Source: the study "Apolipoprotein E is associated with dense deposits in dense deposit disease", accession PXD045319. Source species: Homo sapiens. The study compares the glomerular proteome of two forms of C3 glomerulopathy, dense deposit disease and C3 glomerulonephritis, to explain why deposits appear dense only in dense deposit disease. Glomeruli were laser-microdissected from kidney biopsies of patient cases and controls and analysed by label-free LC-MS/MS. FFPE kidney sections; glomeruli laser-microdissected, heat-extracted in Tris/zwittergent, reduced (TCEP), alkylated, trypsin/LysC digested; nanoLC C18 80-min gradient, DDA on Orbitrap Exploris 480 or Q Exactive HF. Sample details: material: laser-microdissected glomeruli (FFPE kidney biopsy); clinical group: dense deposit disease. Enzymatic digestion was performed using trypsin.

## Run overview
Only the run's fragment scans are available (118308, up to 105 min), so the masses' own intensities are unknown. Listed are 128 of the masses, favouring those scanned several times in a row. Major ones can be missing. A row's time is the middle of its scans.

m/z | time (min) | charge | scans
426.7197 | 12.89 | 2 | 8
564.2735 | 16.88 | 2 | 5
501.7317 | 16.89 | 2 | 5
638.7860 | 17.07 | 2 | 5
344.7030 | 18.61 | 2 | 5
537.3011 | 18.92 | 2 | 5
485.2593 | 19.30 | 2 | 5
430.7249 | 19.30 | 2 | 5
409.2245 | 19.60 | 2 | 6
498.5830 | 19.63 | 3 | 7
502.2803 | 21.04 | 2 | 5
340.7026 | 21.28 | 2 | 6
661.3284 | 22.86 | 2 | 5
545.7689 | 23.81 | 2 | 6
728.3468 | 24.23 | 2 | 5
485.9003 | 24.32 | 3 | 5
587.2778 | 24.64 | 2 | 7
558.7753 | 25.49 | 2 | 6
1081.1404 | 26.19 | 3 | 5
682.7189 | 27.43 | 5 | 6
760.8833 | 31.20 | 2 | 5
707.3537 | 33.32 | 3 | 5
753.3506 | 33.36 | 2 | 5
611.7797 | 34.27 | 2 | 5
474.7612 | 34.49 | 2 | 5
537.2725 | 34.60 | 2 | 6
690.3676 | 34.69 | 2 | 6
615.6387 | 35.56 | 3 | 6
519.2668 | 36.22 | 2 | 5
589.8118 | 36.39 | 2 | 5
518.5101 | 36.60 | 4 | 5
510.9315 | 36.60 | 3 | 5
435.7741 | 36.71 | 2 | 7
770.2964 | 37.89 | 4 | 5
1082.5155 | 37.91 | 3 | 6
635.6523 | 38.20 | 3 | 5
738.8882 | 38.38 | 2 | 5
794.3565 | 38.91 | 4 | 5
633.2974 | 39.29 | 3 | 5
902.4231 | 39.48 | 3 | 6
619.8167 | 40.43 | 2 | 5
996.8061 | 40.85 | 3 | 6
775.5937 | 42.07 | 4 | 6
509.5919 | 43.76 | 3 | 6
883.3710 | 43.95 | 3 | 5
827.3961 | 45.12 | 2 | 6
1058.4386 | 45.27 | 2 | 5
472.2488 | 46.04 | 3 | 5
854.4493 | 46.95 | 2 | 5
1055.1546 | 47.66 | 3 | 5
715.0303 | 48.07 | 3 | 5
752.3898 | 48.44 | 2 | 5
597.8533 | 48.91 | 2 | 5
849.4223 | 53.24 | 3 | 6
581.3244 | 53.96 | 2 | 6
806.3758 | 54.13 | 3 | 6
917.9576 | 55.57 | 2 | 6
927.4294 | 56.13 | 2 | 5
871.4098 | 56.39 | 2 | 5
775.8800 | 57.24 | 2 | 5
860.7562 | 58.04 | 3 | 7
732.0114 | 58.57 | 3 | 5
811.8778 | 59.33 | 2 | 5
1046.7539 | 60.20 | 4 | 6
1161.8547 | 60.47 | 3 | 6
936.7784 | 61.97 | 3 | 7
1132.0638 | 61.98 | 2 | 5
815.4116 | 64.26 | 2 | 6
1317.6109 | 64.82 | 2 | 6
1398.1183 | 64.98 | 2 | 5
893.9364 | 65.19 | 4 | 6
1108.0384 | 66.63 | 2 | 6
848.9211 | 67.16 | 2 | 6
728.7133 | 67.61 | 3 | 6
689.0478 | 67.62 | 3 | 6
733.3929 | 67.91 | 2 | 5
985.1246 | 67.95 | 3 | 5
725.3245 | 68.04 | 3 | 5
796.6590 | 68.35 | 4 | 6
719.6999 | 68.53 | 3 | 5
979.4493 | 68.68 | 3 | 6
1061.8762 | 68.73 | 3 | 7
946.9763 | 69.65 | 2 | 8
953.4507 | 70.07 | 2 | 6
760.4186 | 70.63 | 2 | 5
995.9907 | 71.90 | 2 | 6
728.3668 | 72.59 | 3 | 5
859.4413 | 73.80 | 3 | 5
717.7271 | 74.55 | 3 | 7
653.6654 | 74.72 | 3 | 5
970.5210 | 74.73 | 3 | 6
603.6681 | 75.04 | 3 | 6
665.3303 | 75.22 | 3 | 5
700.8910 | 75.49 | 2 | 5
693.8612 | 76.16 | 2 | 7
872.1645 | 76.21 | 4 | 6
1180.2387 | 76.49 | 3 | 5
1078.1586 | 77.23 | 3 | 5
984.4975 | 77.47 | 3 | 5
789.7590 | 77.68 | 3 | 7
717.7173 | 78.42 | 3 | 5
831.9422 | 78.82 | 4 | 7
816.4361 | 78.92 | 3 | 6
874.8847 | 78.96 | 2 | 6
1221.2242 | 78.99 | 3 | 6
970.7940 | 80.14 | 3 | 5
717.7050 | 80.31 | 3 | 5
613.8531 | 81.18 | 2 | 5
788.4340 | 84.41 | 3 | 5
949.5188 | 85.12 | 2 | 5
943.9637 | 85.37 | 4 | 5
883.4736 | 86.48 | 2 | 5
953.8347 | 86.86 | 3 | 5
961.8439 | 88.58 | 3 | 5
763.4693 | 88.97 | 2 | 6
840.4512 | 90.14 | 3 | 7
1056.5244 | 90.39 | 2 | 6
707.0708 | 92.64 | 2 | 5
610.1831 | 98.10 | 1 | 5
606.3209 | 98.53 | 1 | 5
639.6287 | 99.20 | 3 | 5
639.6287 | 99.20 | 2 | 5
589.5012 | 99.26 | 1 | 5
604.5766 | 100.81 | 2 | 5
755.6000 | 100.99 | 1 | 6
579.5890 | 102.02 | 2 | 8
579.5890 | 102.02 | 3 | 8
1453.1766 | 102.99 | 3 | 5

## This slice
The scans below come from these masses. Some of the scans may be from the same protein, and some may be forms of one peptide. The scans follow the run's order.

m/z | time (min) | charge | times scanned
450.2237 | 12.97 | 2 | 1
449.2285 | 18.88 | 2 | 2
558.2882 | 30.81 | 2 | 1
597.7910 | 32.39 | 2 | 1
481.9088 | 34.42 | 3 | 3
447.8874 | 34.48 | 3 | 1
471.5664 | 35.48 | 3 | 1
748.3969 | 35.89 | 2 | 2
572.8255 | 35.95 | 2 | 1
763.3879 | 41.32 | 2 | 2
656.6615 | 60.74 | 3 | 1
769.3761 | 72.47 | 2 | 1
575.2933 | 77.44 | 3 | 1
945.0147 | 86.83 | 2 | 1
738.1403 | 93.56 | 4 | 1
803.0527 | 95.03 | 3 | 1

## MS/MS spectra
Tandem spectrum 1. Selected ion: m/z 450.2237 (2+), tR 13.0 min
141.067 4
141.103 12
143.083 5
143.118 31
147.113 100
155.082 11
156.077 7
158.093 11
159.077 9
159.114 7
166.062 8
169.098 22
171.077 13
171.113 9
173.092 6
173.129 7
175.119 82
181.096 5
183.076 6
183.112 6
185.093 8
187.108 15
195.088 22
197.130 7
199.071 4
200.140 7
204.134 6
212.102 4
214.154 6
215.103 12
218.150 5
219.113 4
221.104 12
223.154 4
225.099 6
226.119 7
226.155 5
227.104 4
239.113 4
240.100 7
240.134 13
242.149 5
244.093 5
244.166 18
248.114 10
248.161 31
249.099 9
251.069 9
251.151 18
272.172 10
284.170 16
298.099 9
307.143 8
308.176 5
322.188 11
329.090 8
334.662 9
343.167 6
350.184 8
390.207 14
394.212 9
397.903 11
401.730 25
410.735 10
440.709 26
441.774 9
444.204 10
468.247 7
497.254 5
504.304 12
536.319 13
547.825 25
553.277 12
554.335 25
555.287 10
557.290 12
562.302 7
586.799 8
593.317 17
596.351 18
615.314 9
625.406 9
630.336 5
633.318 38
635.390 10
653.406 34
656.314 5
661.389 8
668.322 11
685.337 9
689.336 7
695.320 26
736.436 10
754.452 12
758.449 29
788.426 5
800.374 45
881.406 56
Peptide candidates:
1. VDQIC[Carbamidomethyl]HK, 0.99
Source protein: SUMO-activating enzyme subunit 1 (SAE1, Q9UBE0)
Peak annotations:
147.11 → y1
187.11 → a2
215.10 → b2
284.17 → y2
334.66 → y5-NH3^2
343.17 → b3
444.20 → y3
557.29 → y4
668.32 → y5-NH3
685.34 → y5
800.37 → y6

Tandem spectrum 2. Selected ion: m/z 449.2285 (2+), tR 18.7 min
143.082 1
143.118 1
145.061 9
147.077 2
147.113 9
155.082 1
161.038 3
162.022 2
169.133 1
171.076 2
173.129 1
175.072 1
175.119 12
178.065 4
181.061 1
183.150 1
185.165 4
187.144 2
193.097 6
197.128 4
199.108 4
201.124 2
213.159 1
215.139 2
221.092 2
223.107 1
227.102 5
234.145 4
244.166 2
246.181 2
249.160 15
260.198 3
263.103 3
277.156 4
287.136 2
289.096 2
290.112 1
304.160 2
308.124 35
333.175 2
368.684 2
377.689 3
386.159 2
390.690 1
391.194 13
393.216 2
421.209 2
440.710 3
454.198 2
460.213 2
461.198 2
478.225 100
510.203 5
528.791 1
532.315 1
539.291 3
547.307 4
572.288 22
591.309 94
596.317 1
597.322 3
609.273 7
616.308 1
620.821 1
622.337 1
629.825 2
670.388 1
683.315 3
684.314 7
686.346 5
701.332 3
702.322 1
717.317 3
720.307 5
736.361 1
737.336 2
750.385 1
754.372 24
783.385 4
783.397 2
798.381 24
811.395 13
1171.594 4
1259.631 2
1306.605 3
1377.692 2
Peptide candidates: no reliable match
Seems to contain ions of: SGYLSSER, charge 2, m/z 449.72; its peaks: b2 145.06, y1 175.12, y2 304.16, b3 308.12, y3 391.19, b4 421.21, y4 478.23, y5 591.31, y6 754.37, y7 811.40

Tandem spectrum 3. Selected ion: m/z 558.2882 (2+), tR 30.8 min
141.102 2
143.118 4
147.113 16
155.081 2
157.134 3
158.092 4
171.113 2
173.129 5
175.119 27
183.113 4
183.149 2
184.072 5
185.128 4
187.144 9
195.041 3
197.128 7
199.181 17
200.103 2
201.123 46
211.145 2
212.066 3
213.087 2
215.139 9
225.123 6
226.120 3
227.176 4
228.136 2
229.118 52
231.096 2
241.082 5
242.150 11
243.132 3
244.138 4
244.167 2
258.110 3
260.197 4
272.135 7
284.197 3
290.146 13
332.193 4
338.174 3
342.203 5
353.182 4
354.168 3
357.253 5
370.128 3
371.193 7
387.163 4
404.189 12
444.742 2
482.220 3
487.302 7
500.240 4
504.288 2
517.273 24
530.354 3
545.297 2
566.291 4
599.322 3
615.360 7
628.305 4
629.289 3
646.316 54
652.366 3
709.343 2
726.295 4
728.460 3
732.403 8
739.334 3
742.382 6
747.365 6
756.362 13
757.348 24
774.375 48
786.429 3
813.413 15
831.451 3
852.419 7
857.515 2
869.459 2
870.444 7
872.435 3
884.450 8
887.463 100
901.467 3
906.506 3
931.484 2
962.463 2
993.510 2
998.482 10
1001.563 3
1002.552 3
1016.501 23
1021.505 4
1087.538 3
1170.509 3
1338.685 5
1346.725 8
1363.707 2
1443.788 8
Peptide candidates:
1. VELQELNDR, 0.99
Source protein: Vimentin (VIM, P08670) (or a close relative)
Peak annotations:
158.09 → y1-NH3
175.12 → y1
201.12 → a2
228.14 → internal LN
229.12 → b2
242.15 → internal LQ
258.11 → internal QE
272.14 → y2-H2O
290.15 → y2
342.20 → b3
353.18 → internal ELQ-H2O
371.19 → internal ELQ
387.16 → y3-NH3
404.19 → y3
517.27 → y4
628.31 → y5-H2O
629.29 → y5-NH3
646.32 → y5
756.36 → y6-H2O
757.35 → y6-NH3
774.38 → y6
887.46 → y7
998.48 → y8-H2O
1016.50 → y8
Probable second peptide in the scan: RLLEGEDAHLTQYK, charge 3, m/z 558.29; its peaks: y1 147.11, y5 652.37, b7 813.41, b8 884.45, b9 1021.51

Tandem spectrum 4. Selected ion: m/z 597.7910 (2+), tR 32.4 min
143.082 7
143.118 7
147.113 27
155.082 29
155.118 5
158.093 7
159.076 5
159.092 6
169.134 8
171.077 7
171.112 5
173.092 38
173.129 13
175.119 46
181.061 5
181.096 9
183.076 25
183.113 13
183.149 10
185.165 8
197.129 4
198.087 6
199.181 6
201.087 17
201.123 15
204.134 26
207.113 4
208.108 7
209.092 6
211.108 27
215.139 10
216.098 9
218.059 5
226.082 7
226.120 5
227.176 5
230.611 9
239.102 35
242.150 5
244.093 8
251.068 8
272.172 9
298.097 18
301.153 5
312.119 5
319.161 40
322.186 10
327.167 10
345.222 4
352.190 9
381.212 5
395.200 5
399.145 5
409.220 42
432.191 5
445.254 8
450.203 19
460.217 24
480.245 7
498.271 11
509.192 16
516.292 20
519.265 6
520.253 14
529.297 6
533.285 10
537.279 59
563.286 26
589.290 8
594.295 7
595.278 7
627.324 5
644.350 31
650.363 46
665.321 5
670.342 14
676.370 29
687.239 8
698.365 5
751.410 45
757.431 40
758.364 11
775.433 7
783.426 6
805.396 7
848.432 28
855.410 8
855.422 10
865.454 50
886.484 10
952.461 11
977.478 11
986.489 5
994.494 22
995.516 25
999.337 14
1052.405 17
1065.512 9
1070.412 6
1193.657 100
Peptide candidates:
1. EAENTLQSFR, 0.99
Source protein: Vimentin (VIM, P08670)
Peak annotations:
158.09 → y1-NH3
173.09 → a2
175.12 → y1
183.08 → b2-H2O
201.09 → b2
312.12 → b3-H2O
322.19 → y2
409.22 → y3
519.27 → y4-H2O
520.25 → y4-NH3
537.28 → y4
650.36 → y5
751.41 → y6
848.43 → y7-NH3
865.45 → y7
977.48 → y8-NH3
994.49 → y8

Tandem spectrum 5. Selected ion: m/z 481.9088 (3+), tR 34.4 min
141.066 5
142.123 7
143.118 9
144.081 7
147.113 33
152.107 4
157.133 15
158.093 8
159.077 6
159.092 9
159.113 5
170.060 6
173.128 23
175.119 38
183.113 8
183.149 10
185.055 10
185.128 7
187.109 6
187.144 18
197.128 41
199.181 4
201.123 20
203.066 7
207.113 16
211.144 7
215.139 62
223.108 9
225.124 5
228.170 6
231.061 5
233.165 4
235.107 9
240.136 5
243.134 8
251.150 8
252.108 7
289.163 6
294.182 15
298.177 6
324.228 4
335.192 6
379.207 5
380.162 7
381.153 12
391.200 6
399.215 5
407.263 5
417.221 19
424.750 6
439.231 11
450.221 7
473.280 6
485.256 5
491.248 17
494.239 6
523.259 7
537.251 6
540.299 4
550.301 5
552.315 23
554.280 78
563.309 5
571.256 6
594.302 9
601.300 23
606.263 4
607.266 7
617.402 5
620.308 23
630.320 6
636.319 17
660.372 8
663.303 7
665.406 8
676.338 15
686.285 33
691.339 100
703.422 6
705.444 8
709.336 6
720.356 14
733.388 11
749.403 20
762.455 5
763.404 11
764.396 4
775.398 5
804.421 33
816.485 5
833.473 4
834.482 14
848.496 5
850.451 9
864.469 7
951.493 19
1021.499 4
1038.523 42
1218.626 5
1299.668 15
Peptide candidates:
1. ELYSFLHHQNR, 0.99
Source protein: Uridylate-specific endoribonuclease (ENDOU, P21128)
Peak annotations:
158.09 → y1-NH3
175.12 → y1
215.14 → a2
225.12 → b2-H2O
243.13 → b2
289.16 → y2
417.22 → y3
537.25 → y4-NH3
554.28 → y4
601.30 → y9^2
691.34 → y5
804.42 → y6
951.49 → y7
1021.50 → y8-NH3
1038.52 → y8

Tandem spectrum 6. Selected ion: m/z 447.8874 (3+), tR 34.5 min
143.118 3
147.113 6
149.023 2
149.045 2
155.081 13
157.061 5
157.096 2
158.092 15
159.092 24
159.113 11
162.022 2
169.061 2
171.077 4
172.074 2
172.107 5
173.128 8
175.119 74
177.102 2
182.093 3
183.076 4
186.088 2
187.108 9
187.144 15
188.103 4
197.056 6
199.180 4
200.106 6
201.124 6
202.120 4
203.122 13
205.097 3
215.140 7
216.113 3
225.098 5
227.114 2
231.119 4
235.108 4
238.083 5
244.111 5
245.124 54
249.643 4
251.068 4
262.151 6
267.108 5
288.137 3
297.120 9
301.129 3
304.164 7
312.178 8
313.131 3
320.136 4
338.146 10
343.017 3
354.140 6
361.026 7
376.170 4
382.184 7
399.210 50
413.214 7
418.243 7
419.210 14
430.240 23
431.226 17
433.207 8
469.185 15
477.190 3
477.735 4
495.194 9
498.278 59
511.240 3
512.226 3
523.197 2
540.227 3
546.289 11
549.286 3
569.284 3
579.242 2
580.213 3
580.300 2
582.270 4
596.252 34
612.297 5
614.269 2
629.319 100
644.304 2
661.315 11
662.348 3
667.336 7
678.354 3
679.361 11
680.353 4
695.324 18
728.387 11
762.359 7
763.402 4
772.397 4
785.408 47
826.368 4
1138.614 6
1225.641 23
Peptide candidates:
1. QANGWGVMVSHR, 0.99
Source protein: Alpha-enolase (ENO1, P06733)
Peak annotations:
157.10 → internal GV
158.09 → y1-NH3
159.09 → imm. W
159.11 → internal VS-CO
172.11 → a2
175.12 → y1
182.09 → b2-H2O
183.08 → b2-NH3
186.09 → internal AN
187.11 → internal VS
225.10 → internal SH
249.64 → y4^2
288.14 → internal GVM
297.12 → b3-NH3
301.13 → internal GWG
312.18 → y2
354.14 → b4-NH3
382.18 → y3-NH3
399.21 → y3
477.74 → y8-NH3^2
498.28 → y4
596.25 → b6-H2O
612.30 → y5-NH3
614.27 → b6
629.32 → y5
695.32 → b7-H2O
728.39 → y6
785.41 → y7
826.37 → b8-H2O

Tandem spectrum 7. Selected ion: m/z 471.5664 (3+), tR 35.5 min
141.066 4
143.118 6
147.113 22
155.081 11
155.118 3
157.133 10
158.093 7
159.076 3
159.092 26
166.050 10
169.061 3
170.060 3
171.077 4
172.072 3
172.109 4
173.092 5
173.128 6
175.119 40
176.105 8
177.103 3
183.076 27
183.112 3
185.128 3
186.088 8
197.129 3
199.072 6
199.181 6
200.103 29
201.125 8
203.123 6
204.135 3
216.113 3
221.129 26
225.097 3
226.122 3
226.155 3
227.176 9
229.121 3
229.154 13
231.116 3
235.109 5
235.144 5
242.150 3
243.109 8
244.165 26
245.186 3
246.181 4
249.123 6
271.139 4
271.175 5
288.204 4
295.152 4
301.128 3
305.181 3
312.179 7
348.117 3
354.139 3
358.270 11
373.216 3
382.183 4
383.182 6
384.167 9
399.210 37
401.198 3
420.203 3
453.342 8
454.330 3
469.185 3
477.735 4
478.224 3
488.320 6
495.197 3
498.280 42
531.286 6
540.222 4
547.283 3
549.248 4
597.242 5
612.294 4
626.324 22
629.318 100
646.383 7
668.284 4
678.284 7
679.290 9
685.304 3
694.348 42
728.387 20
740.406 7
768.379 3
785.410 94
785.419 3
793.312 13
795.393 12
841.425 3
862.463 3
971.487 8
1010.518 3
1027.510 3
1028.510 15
Against scan 6, the neutral mass is about 71.04 Da heavier. The peaks in common include that scan's y1, y2, y3, y4, y5, y6 and y7. Shifted by that mass: that scan's b6 to 685.30 (b7 here).
Peptide candidates:
1. AQANGWGVMVSHR, 0.99
Source protein: Alpha-enolase (ENO1, P06733)
Peak annotations:
158.09 → y1-NH3
159.09 → imm. W
172.07 → internal NG
172.11 → a2
175.12 → y1
183.08 → b2-NH3
186.09 → internal AN
200.10 → b2
203.12 → internal VM-CO
225.10 → internal SH
231.12 → internal VM
243.11 → internal ANG
271.14 → b3
295.15 → y2-NH3
301.13 → internal GWG
312.18 → y2
382.18 → y3-NH3
399.21 → y3
477.74 → y8-NH3^2
498.28 → y4
612.29 → y5-NH3
629.32 → y5
668.28 → b7-NH3
685.30 → b7
728.39 → y6
768.38 → y7-NH3
785.41 → y7
971.49 → y8
1028.51 → y9

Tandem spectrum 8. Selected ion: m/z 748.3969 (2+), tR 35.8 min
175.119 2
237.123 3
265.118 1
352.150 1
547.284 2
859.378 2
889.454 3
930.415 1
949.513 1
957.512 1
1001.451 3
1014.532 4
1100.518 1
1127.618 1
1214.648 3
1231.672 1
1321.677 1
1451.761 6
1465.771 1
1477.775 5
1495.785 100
Peptide candidates:
1. TYSLGSALRPSTSR, 0.90
Source protein: Vimentin (VIM, P08670)
Peak annotations:
175.12 → y1
237.12 → a2
265.12 → b2
352.15 → b3
547.28 → y5
949.51 → b9
957.51 → y9-NH3
1014.53 → y10-NH3
1127.62 → y11-NH3
1214.65 → y12-NH3
1231.67 → y12
1321.68 → b13
1495.79 → precursor
Probable second peptide in the scan: NPDAVAAPYC[Carbamidomethyl]YTR, charge 2, m/z 749.34; its peaks: y6 859.38, y7 930.42, y8 1001.45, y9 1100.52

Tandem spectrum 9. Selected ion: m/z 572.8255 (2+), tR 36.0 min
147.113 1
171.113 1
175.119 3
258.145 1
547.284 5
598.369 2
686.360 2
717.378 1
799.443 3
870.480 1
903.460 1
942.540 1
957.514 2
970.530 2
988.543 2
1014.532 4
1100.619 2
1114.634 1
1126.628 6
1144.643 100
Relative to scan 8, this peptide measures about 351.14 Da lighter. The peaks in common include that scan's y1 and y5. Shifted by that mass: scan 8's b9 to 598.37 (b6 here), b13 to 970.53 (b10 here).
Peptide candidates:
1. LGSALRPSTSR, 0.90
Source protein: Vimentin (VIM, P08670)
Peak annotations:
171.11 → b2
175.12 → y1
258.15 → b3
547.28 → y5
598.37 → b6
686.36 → y6-NH3
799.44 → y7-NH3
870.48 → y8-NH3
942.54 → a10
957.51 → y9-NH3
970.53 → b10
1014.53 → y10-NH3
1144.64 → precursor

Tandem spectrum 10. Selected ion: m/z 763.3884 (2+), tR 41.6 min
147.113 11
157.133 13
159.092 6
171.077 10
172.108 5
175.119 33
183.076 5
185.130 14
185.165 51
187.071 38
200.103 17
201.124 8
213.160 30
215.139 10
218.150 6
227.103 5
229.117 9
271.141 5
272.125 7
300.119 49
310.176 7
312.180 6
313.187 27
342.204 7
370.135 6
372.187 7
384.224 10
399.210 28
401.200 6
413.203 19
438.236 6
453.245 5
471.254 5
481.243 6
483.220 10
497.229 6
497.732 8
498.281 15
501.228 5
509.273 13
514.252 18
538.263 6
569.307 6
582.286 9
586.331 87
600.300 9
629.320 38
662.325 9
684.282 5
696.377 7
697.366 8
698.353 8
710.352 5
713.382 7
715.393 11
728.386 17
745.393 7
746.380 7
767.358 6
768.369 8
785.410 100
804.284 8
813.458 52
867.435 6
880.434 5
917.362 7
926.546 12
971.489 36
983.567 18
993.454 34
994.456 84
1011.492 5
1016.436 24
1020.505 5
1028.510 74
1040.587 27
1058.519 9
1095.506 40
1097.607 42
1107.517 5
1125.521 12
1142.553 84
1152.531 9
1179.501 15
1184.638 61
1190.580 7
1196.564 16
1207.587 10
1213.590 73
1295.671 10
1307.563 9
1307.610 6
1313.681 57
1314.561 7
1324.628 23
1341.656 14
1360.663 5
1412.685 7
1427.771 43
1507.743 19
Relative to scan 7, the neutral mass is about 113.08 Da heavier. Shared peaks include scan 7's y1, y2, y3, y4, y5, y6, y7 and y8. Moved by the same mass: that scan's b2 to 313.19 (b3 here), b3 to 384.22 (b4 here).
Peptide candidates:
1. LAQANGWGVMVSHR, 0.99
Source protein: Alpha-enolase (ENO1, P06733)
Peak annotations:
157.13 → a2
159.09 → imm. W
175.12 → y1
185.13 → b2
271.14 → internal AQA
312.18 → y2
313.19 → b3
384.22 → b4
399.21 → y3
481.24 → b5-NH3
498.28 → y4
538.26 → b6-NH3
629.32 → y5
662.33 → y12-H2O^2
728.39 → y6
785.41 → y7
880.43 → b9-NH3
971.49 → y8
1011.49 → y9-NH3
1125.52 → y10-NH3
1142.55 → y10
1213.59 → y11
1324.63 → y12-NH3
1341.66 → y12
1412.69 → y13

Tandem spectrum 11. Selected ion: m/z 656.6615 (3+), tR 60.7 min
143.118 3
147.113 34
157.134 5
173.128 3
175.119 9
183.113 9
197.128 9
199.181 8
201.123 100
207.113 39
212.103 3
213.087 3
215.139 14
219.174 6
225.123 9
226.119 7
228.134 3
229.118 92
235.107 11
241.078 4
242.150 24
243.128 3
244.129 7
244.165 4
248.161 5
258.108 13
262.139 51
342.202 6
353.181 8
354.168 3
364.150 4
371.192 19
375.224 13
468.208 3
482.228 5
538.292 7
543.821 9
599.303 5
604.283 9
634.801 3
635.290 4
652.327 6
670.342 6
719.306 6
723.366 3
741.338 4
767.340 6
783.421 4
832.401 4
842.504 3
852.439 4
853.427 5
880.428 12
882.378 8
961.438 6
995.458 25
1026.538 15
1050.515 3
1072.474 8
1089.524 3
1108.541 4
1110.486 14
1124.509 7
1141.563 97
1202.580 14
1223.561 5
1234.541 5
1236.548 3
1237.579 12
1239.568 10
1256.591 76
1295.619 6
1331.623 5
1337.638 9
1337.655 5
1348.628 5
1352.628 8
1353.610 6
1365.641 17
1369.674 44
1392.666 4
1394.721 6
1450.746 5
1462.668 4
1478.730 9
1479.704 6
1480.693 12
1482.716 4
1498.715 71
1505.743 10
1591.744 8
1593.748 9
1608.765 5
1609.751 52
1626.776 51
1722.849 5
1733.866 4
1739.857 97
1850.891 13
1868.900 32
Against scan 3, the neutral mass is about 852.40 Da heavier. Recurring here: that scan's b2 and b3. Moved by the same mass: scan 3's y3 to 1256.59 (y10 here), y4 to 1369.67 (y11 here), y5 to 1498.72 (y12 here), y6 to 1626.78 (y13 here), y7 to 1739.86 (y14 here).
Peptide candidates:
1. VELQELN[Deamidated]DRFANYIDK, 0.99
Source protein: Vimentin (VIM, P08670)
Peak annotations:
147.11 → y1
201.12 → a2
229.12 → b2
242.15 → internal LQ
244.13 → y2-H2O
258.11 → internal QE
262.14 → y2
342.20 → b3
353.18 → y6-H2O^2
371.19 → internal ELQ
375.22 → y3
538.29 → y4
599.30 → b5
652.33 → y5
723.37 → y6
1026.54 → y8
1141.56 → y9
1239.57 → y10-NH3
1256.59 → y10
1369.67 → y11
1480.69 → y12-H2O
1498.72 → y12
1593.75 → b13
1608.77 → y13-H2O
1609.75 → y13-NH3
1626.78 → y13
1739.86 → y14
1850.89 → y15-H2O
1868.90 → y15

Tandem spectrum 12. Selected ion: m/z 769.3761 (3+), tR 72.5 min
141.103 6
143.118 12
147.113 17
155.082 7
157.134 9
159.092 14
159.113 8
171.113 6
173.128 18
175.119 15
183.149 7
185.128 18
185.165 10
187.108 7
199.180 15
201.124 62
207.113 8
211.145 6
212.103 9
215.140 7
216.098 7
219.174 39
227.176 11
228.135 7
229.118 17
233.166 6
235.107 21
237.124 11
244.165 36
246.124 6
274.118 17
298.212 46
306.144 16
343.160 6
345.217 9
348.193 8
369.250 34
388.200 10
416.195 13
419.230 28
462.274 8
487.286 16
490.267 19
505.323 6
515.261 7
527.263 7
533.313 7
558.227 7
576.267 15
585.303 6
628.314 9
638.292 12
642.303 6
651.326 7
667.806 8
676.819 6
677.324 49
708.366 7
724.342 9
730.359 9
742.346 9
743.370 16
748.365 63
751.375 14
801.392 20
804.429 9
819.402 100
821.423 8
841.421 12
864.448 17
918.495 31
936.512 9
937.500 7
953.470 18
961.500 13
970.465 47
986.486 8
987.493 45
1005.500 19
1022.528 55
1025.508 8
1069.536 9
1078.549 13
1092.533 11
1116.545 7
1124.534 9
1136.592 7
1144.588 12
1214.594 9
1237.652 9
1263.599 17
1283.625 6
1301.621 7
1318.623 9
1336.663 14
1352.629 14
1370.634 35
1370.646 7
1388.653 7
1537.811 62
Peptide candidates:
1. DLNTFLHEPFSSVAATCQTPK, 0.99
Source protein: Ribonuclease 7 (RNASE7, Q9H1E1)
Peak annotations:
147.11 → y1
201.12 → a2
228.14 → y4-H2O^2
229.12 → b2
244.17 → y2
343.16 → b3
345.22 → y3
527.26 → internal FLHE
642.30 → b11-H2O^2
677.32 → y6
724.34 → y14-H2O^2
730.36 → y7-H2O
748.37 → y7
801.39 → y8-H2O
819.40 → y8
841.42 → b7
970.47 → b8
987.49 → y10-H2O
1005.50 → y10
1092.53 → y11
1214.59 → b10
1283.63 → b11-H2O
1301.62 → b11
1318.62 → y13-H2O
1336.66 → y13
1370.63 → b12-H2O
1388.65 → b12

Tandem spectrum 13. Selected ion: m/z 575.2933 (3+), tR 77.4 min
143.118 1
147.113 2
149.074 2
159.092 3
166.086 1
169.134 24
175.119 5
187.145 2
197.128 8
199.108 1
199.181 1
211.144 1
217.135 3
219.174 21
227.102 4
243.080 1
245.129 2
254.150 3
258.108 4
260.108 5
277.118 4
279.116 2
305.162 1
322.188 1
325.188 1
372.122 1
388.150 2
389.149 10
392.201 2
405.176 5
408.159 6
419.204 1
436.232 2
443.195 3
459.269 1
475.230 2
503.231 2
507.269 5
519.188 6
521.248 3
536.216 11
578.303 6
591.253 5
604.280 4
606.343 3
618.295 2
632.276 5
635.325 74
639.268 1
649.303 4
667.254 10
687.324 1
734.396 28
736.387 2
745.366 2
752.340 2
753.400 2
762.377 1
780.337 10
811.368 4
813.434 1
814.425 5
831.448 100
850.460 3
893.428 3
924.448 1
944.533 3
Peptide candidates:
1. MQEFMILPVGAANFR, 0.99
Source protein: Alpha-enolase (ENO1, P06733)
Peak annotations:
169.13 → internal PV-CO
175.12 → y1
197.13 → internal PV
211.14 → internal LP
243.08 → b2-NH3
254.15 → internal PVG
258.11 → internal QE
260.11 → b2
277.12 → internal EF
279.12 → internal FM
305.16 → y2-NH3
322.19 → y2
325.19 → internal PVGA
372.12 → b3-NH3
389.15 → b3
392.20 → internal FMI
405.18 → internal QEF
408.16 → internal EFM
419.20 → y3-NH3
436.23 → y3
507.27 → y4
519.19 → b4-NH3
536.22 → b4
578.30 → y5
618.30 → y6-NH3
635.33 → y6
639.27 → a5
667.25 → b5
734.40 → y7
780.34 → b6
814.43 → y8-NH3
831.45 → y8
893.43 → b7
944.53 → y9

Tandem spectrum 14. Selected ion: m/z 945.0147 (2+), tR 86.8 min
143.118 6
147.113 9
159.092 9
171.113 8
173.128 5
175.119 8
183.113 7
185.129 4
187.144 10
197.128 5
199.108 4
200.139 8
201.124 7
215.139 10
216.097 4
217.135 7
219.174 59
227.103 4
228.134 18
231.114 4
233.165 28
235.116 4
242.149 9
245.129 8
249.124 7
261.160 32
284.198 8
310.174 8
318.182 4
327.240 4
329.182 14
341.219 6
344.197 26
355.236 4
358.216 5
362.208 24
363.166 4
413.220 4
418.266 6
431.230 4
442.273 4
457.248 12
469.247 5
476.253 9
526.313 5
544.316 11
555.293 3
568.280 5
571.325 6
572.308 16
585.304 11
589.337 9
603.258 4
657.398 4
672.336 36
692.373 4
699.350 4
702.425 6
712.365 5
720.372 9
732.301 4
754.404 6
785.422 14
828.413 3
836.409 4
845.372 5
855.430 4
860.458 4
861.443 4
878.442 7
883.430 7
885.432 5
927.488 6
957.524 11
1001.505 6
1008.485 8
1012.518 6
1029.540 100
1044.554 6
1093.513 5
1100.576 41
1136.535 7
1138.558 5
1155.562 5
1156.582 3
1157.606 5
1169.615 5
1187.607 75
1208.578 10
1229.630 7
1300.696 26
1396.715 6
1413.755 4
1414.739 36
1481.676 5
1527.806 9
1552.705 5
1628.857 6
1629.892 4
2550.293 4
Peptide candidates:
1. IFTLNLSAPFISQFYK, 0.99
Source protein: Adenosine kinase (ADK, P55263)
Peak annotations:
147.11 → y1
173.13 → internal LS-CO
183.11 → internal LS-H2O
187.14 → internal TL-CO
197.13 → internal TL-H2O
200.14 → internal LN-CO
201.12 → internal LS
215.14 → internal TL
216.10 → internal SQ
217.14 → internal PF-CO
228.13 → internal LN
231.11 → internal FT-H2O
233.17 → a2
245.13 → internal PF
249.12 → internal FT
261.16 → b2
310.17 → y2
329.18 → internal TLN
341.22 → internal LNL
344.20 → b3-H2O
358.22 → internal PFI
362.21 → b3
363.17 → internal SQF
457.25 → y3
476.25 → internal FTLN
568.28 → y4-NH3
571.33 → b5-H2O
572.31 → b5-NH3
585.30 → y4
589.34 → b5
672.34 → y5
699.35 → y12-NH3^2
702.43 → b6
720.37 → internal PFISQF
785.42 → y6
1012.52 → y8-NH3
1029.54 → y8
1100.58 → y9
1169.62 → y10-H2O
1187.61 → y10
1300.70 → y11
1396.72 → y12-H2O
1414.74 → y12
1527.81 → y13
1628.86 → y14
Probable second peptide in the scan: LGLALNFSVFHYEIANSPEEAISLAK, charge 3, m/z 945.16; its peaks: b2 171.11, b3 284.20, b4 355.24, y4 418.27, y9 957.52, y10 1044.55, y23 2550.29

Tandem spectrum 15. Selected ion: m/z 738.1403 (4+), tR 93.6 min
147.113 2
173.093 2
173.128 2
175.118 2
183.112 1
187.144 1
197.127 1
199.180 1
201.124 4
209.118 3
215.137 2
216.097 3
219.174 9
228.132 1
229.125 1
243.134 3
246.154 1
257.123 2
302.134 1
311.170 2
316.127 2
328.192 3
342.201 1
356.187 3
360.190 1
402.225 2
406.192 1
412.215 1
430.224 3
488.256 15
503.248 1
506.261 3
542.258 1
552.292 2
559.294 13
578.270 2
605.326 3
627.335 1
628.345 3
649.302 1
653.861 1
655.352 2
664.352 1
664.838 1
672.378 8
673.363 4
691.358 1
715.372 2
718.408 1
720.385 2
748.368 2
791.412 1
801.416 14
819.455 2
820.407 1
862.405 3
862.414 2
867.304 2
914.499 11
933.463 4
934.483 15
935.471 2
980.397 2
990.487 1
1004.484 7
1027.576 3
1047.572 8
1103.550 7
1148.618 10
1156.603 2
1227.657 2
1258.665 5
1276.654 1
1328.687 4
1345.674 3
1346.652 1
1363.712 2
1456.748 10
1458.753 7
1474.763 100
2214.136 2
Peptide candidates:
1. VGAGAPVYM[Oxidation]AAVLEYLTAEILELAGNAAR, 0.99
Source protein: Histone H2A type 2-A (H2AC18, Q6FI13) (or a close relative)
Peak annotations:
175.12 → y1
228.13 → b3
229.13 → y2-NH3
246.15 → y2
257.12 → internal NAA
302.13 → internal TAE
342.20 → internal VLE
356.19 → b5
360.19 → internal PVY
406.19 → internal LEY
488.26 → y5
542.26 → y6-NH3
559.29 → y6
605.33 → y12-H2O^2
649.30 → internal PVYM[Oxidation]AA
655.35 → y7-NH3
672.38 → y7
715.37 → b8
801.42 → y8
862.41 → b9
914.50 → y9
933.46 → b10
1004.48 → b11
1027.58 → y10
1103.55 → b12
1156.60 → y11
1227.66 → y12
1328.69 → y13
1345.67 → b14

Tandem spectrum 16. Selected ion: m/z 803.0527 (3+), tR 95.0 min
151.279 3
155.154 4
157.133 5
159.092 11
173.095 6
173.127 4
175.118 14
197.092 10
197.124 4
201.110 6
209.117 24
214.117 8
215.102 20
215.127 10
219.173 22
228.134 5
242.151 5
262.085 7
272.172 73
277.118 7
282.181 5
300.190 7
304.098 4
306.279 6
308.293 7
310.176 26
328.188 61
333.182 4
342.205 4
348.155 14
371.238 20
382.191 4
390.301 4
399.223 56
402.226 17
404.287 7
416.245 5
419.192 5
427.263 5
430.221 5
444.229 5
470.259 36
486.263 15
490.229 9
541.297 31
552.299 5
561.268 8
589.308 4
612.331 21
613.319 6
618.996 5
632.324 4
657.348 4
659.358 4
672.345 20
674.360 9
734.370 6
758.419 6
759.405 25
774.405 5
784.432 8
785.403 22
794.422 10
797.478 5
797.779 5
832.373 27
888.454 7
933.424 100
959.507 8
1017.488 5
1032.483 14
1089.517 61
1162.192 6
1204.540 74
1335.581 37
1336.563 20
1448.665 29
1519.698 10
Peptide candidates:
1. [Acetyl]-ATIAAAAFEALMDGVTC[Carbamidomethyl]WDVPR, 0.99
Source protein: TRPM8 channel-associated factor 2 (TCAF2, A6NFQ2)
Peak annotations:
159.09 → imm. W
175.12 → y1
197.09 → b2-H2O
214.12 → internal AAA
215.10 → b2
262.09 → internal TC[Carbamidomethyl]
272.17 → y2
277.12 → internal FE
300.19 → a3
304.10 → internal MDG
310.18 → b3-H2O
328.19 → b3
348.16 → internal AFE
371.24 → y3
399.22 → b4
419.19 → internal AAFE
470.26 → b5
486.26 → y4
541.30 → b6
612.33 → b7
672.35 → y5
759.41 → b8
832.37 → y6
888.45 → b9
933.42 → y7
1032.48 → y8
1089.52 → y9
1204.54 → y10
1335.58 → y11
1448.67 → y12
1519.70 → y13

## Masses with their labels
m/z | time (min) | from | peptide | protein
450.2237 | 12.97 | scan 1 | VDQIC[Carbamidomethyl]HK | SAE1
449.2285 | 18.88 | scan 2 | unlabelled | -
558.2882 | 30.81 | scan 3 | VELQELNDR | VIM (or a close relative)
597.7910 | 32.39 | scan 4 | EAENTLQSFR | VIM
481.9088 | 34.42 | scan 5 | ELYSFLHHQNR | ENDOU
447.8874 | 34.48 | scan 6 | QANGWGVMVSHR | ENO1
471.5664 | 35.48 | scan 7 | AQANGWGVMVSHR | ENO1
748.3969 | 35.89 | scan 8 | TYSLGSALRPSTSR | VIM
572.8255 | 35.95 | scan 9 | LGSALRPSTSR | VIM
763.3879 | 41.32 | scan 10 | LAQANGWGVMVSHR | ENO1
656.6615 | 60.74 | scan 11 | VELQELN[Deamidated]DRFANYIDK | VIM
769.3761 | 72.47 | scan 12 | DLNTFLHEPFSSVAATCQTPK | RNASE7
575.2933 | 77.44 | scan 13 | MQEFMILPVGAANFR | ENO1
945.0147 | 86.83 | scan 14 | IFTLNLSAPFISQFYK | ADK
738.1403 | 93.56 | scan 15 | VGAGAPVYM[Oxidation]AAVLEYLTAEILELAGNAAR | H2AC18 (or a close relative)
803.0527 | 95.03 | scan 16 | [Acetyl]-ATIAAAAFEALMDGVTC[Carbamidomethyl]WDVPR | TCAF2

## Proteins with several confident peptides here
- Scans 3, 4, 8, 9 and 11: 5 peptides of Vimentin (VIM, P08670). These scans cover residues 37-50, 105-120 and 198-207 of its 466 residues. 1 of the peptides could also come from a close relative.
- Scans 6, 7, 10 and 13: 4 peptides of Alpha-enolase (ENO1, P06733). These scans cover residues 165-179 and 359-372 of its 434 residues.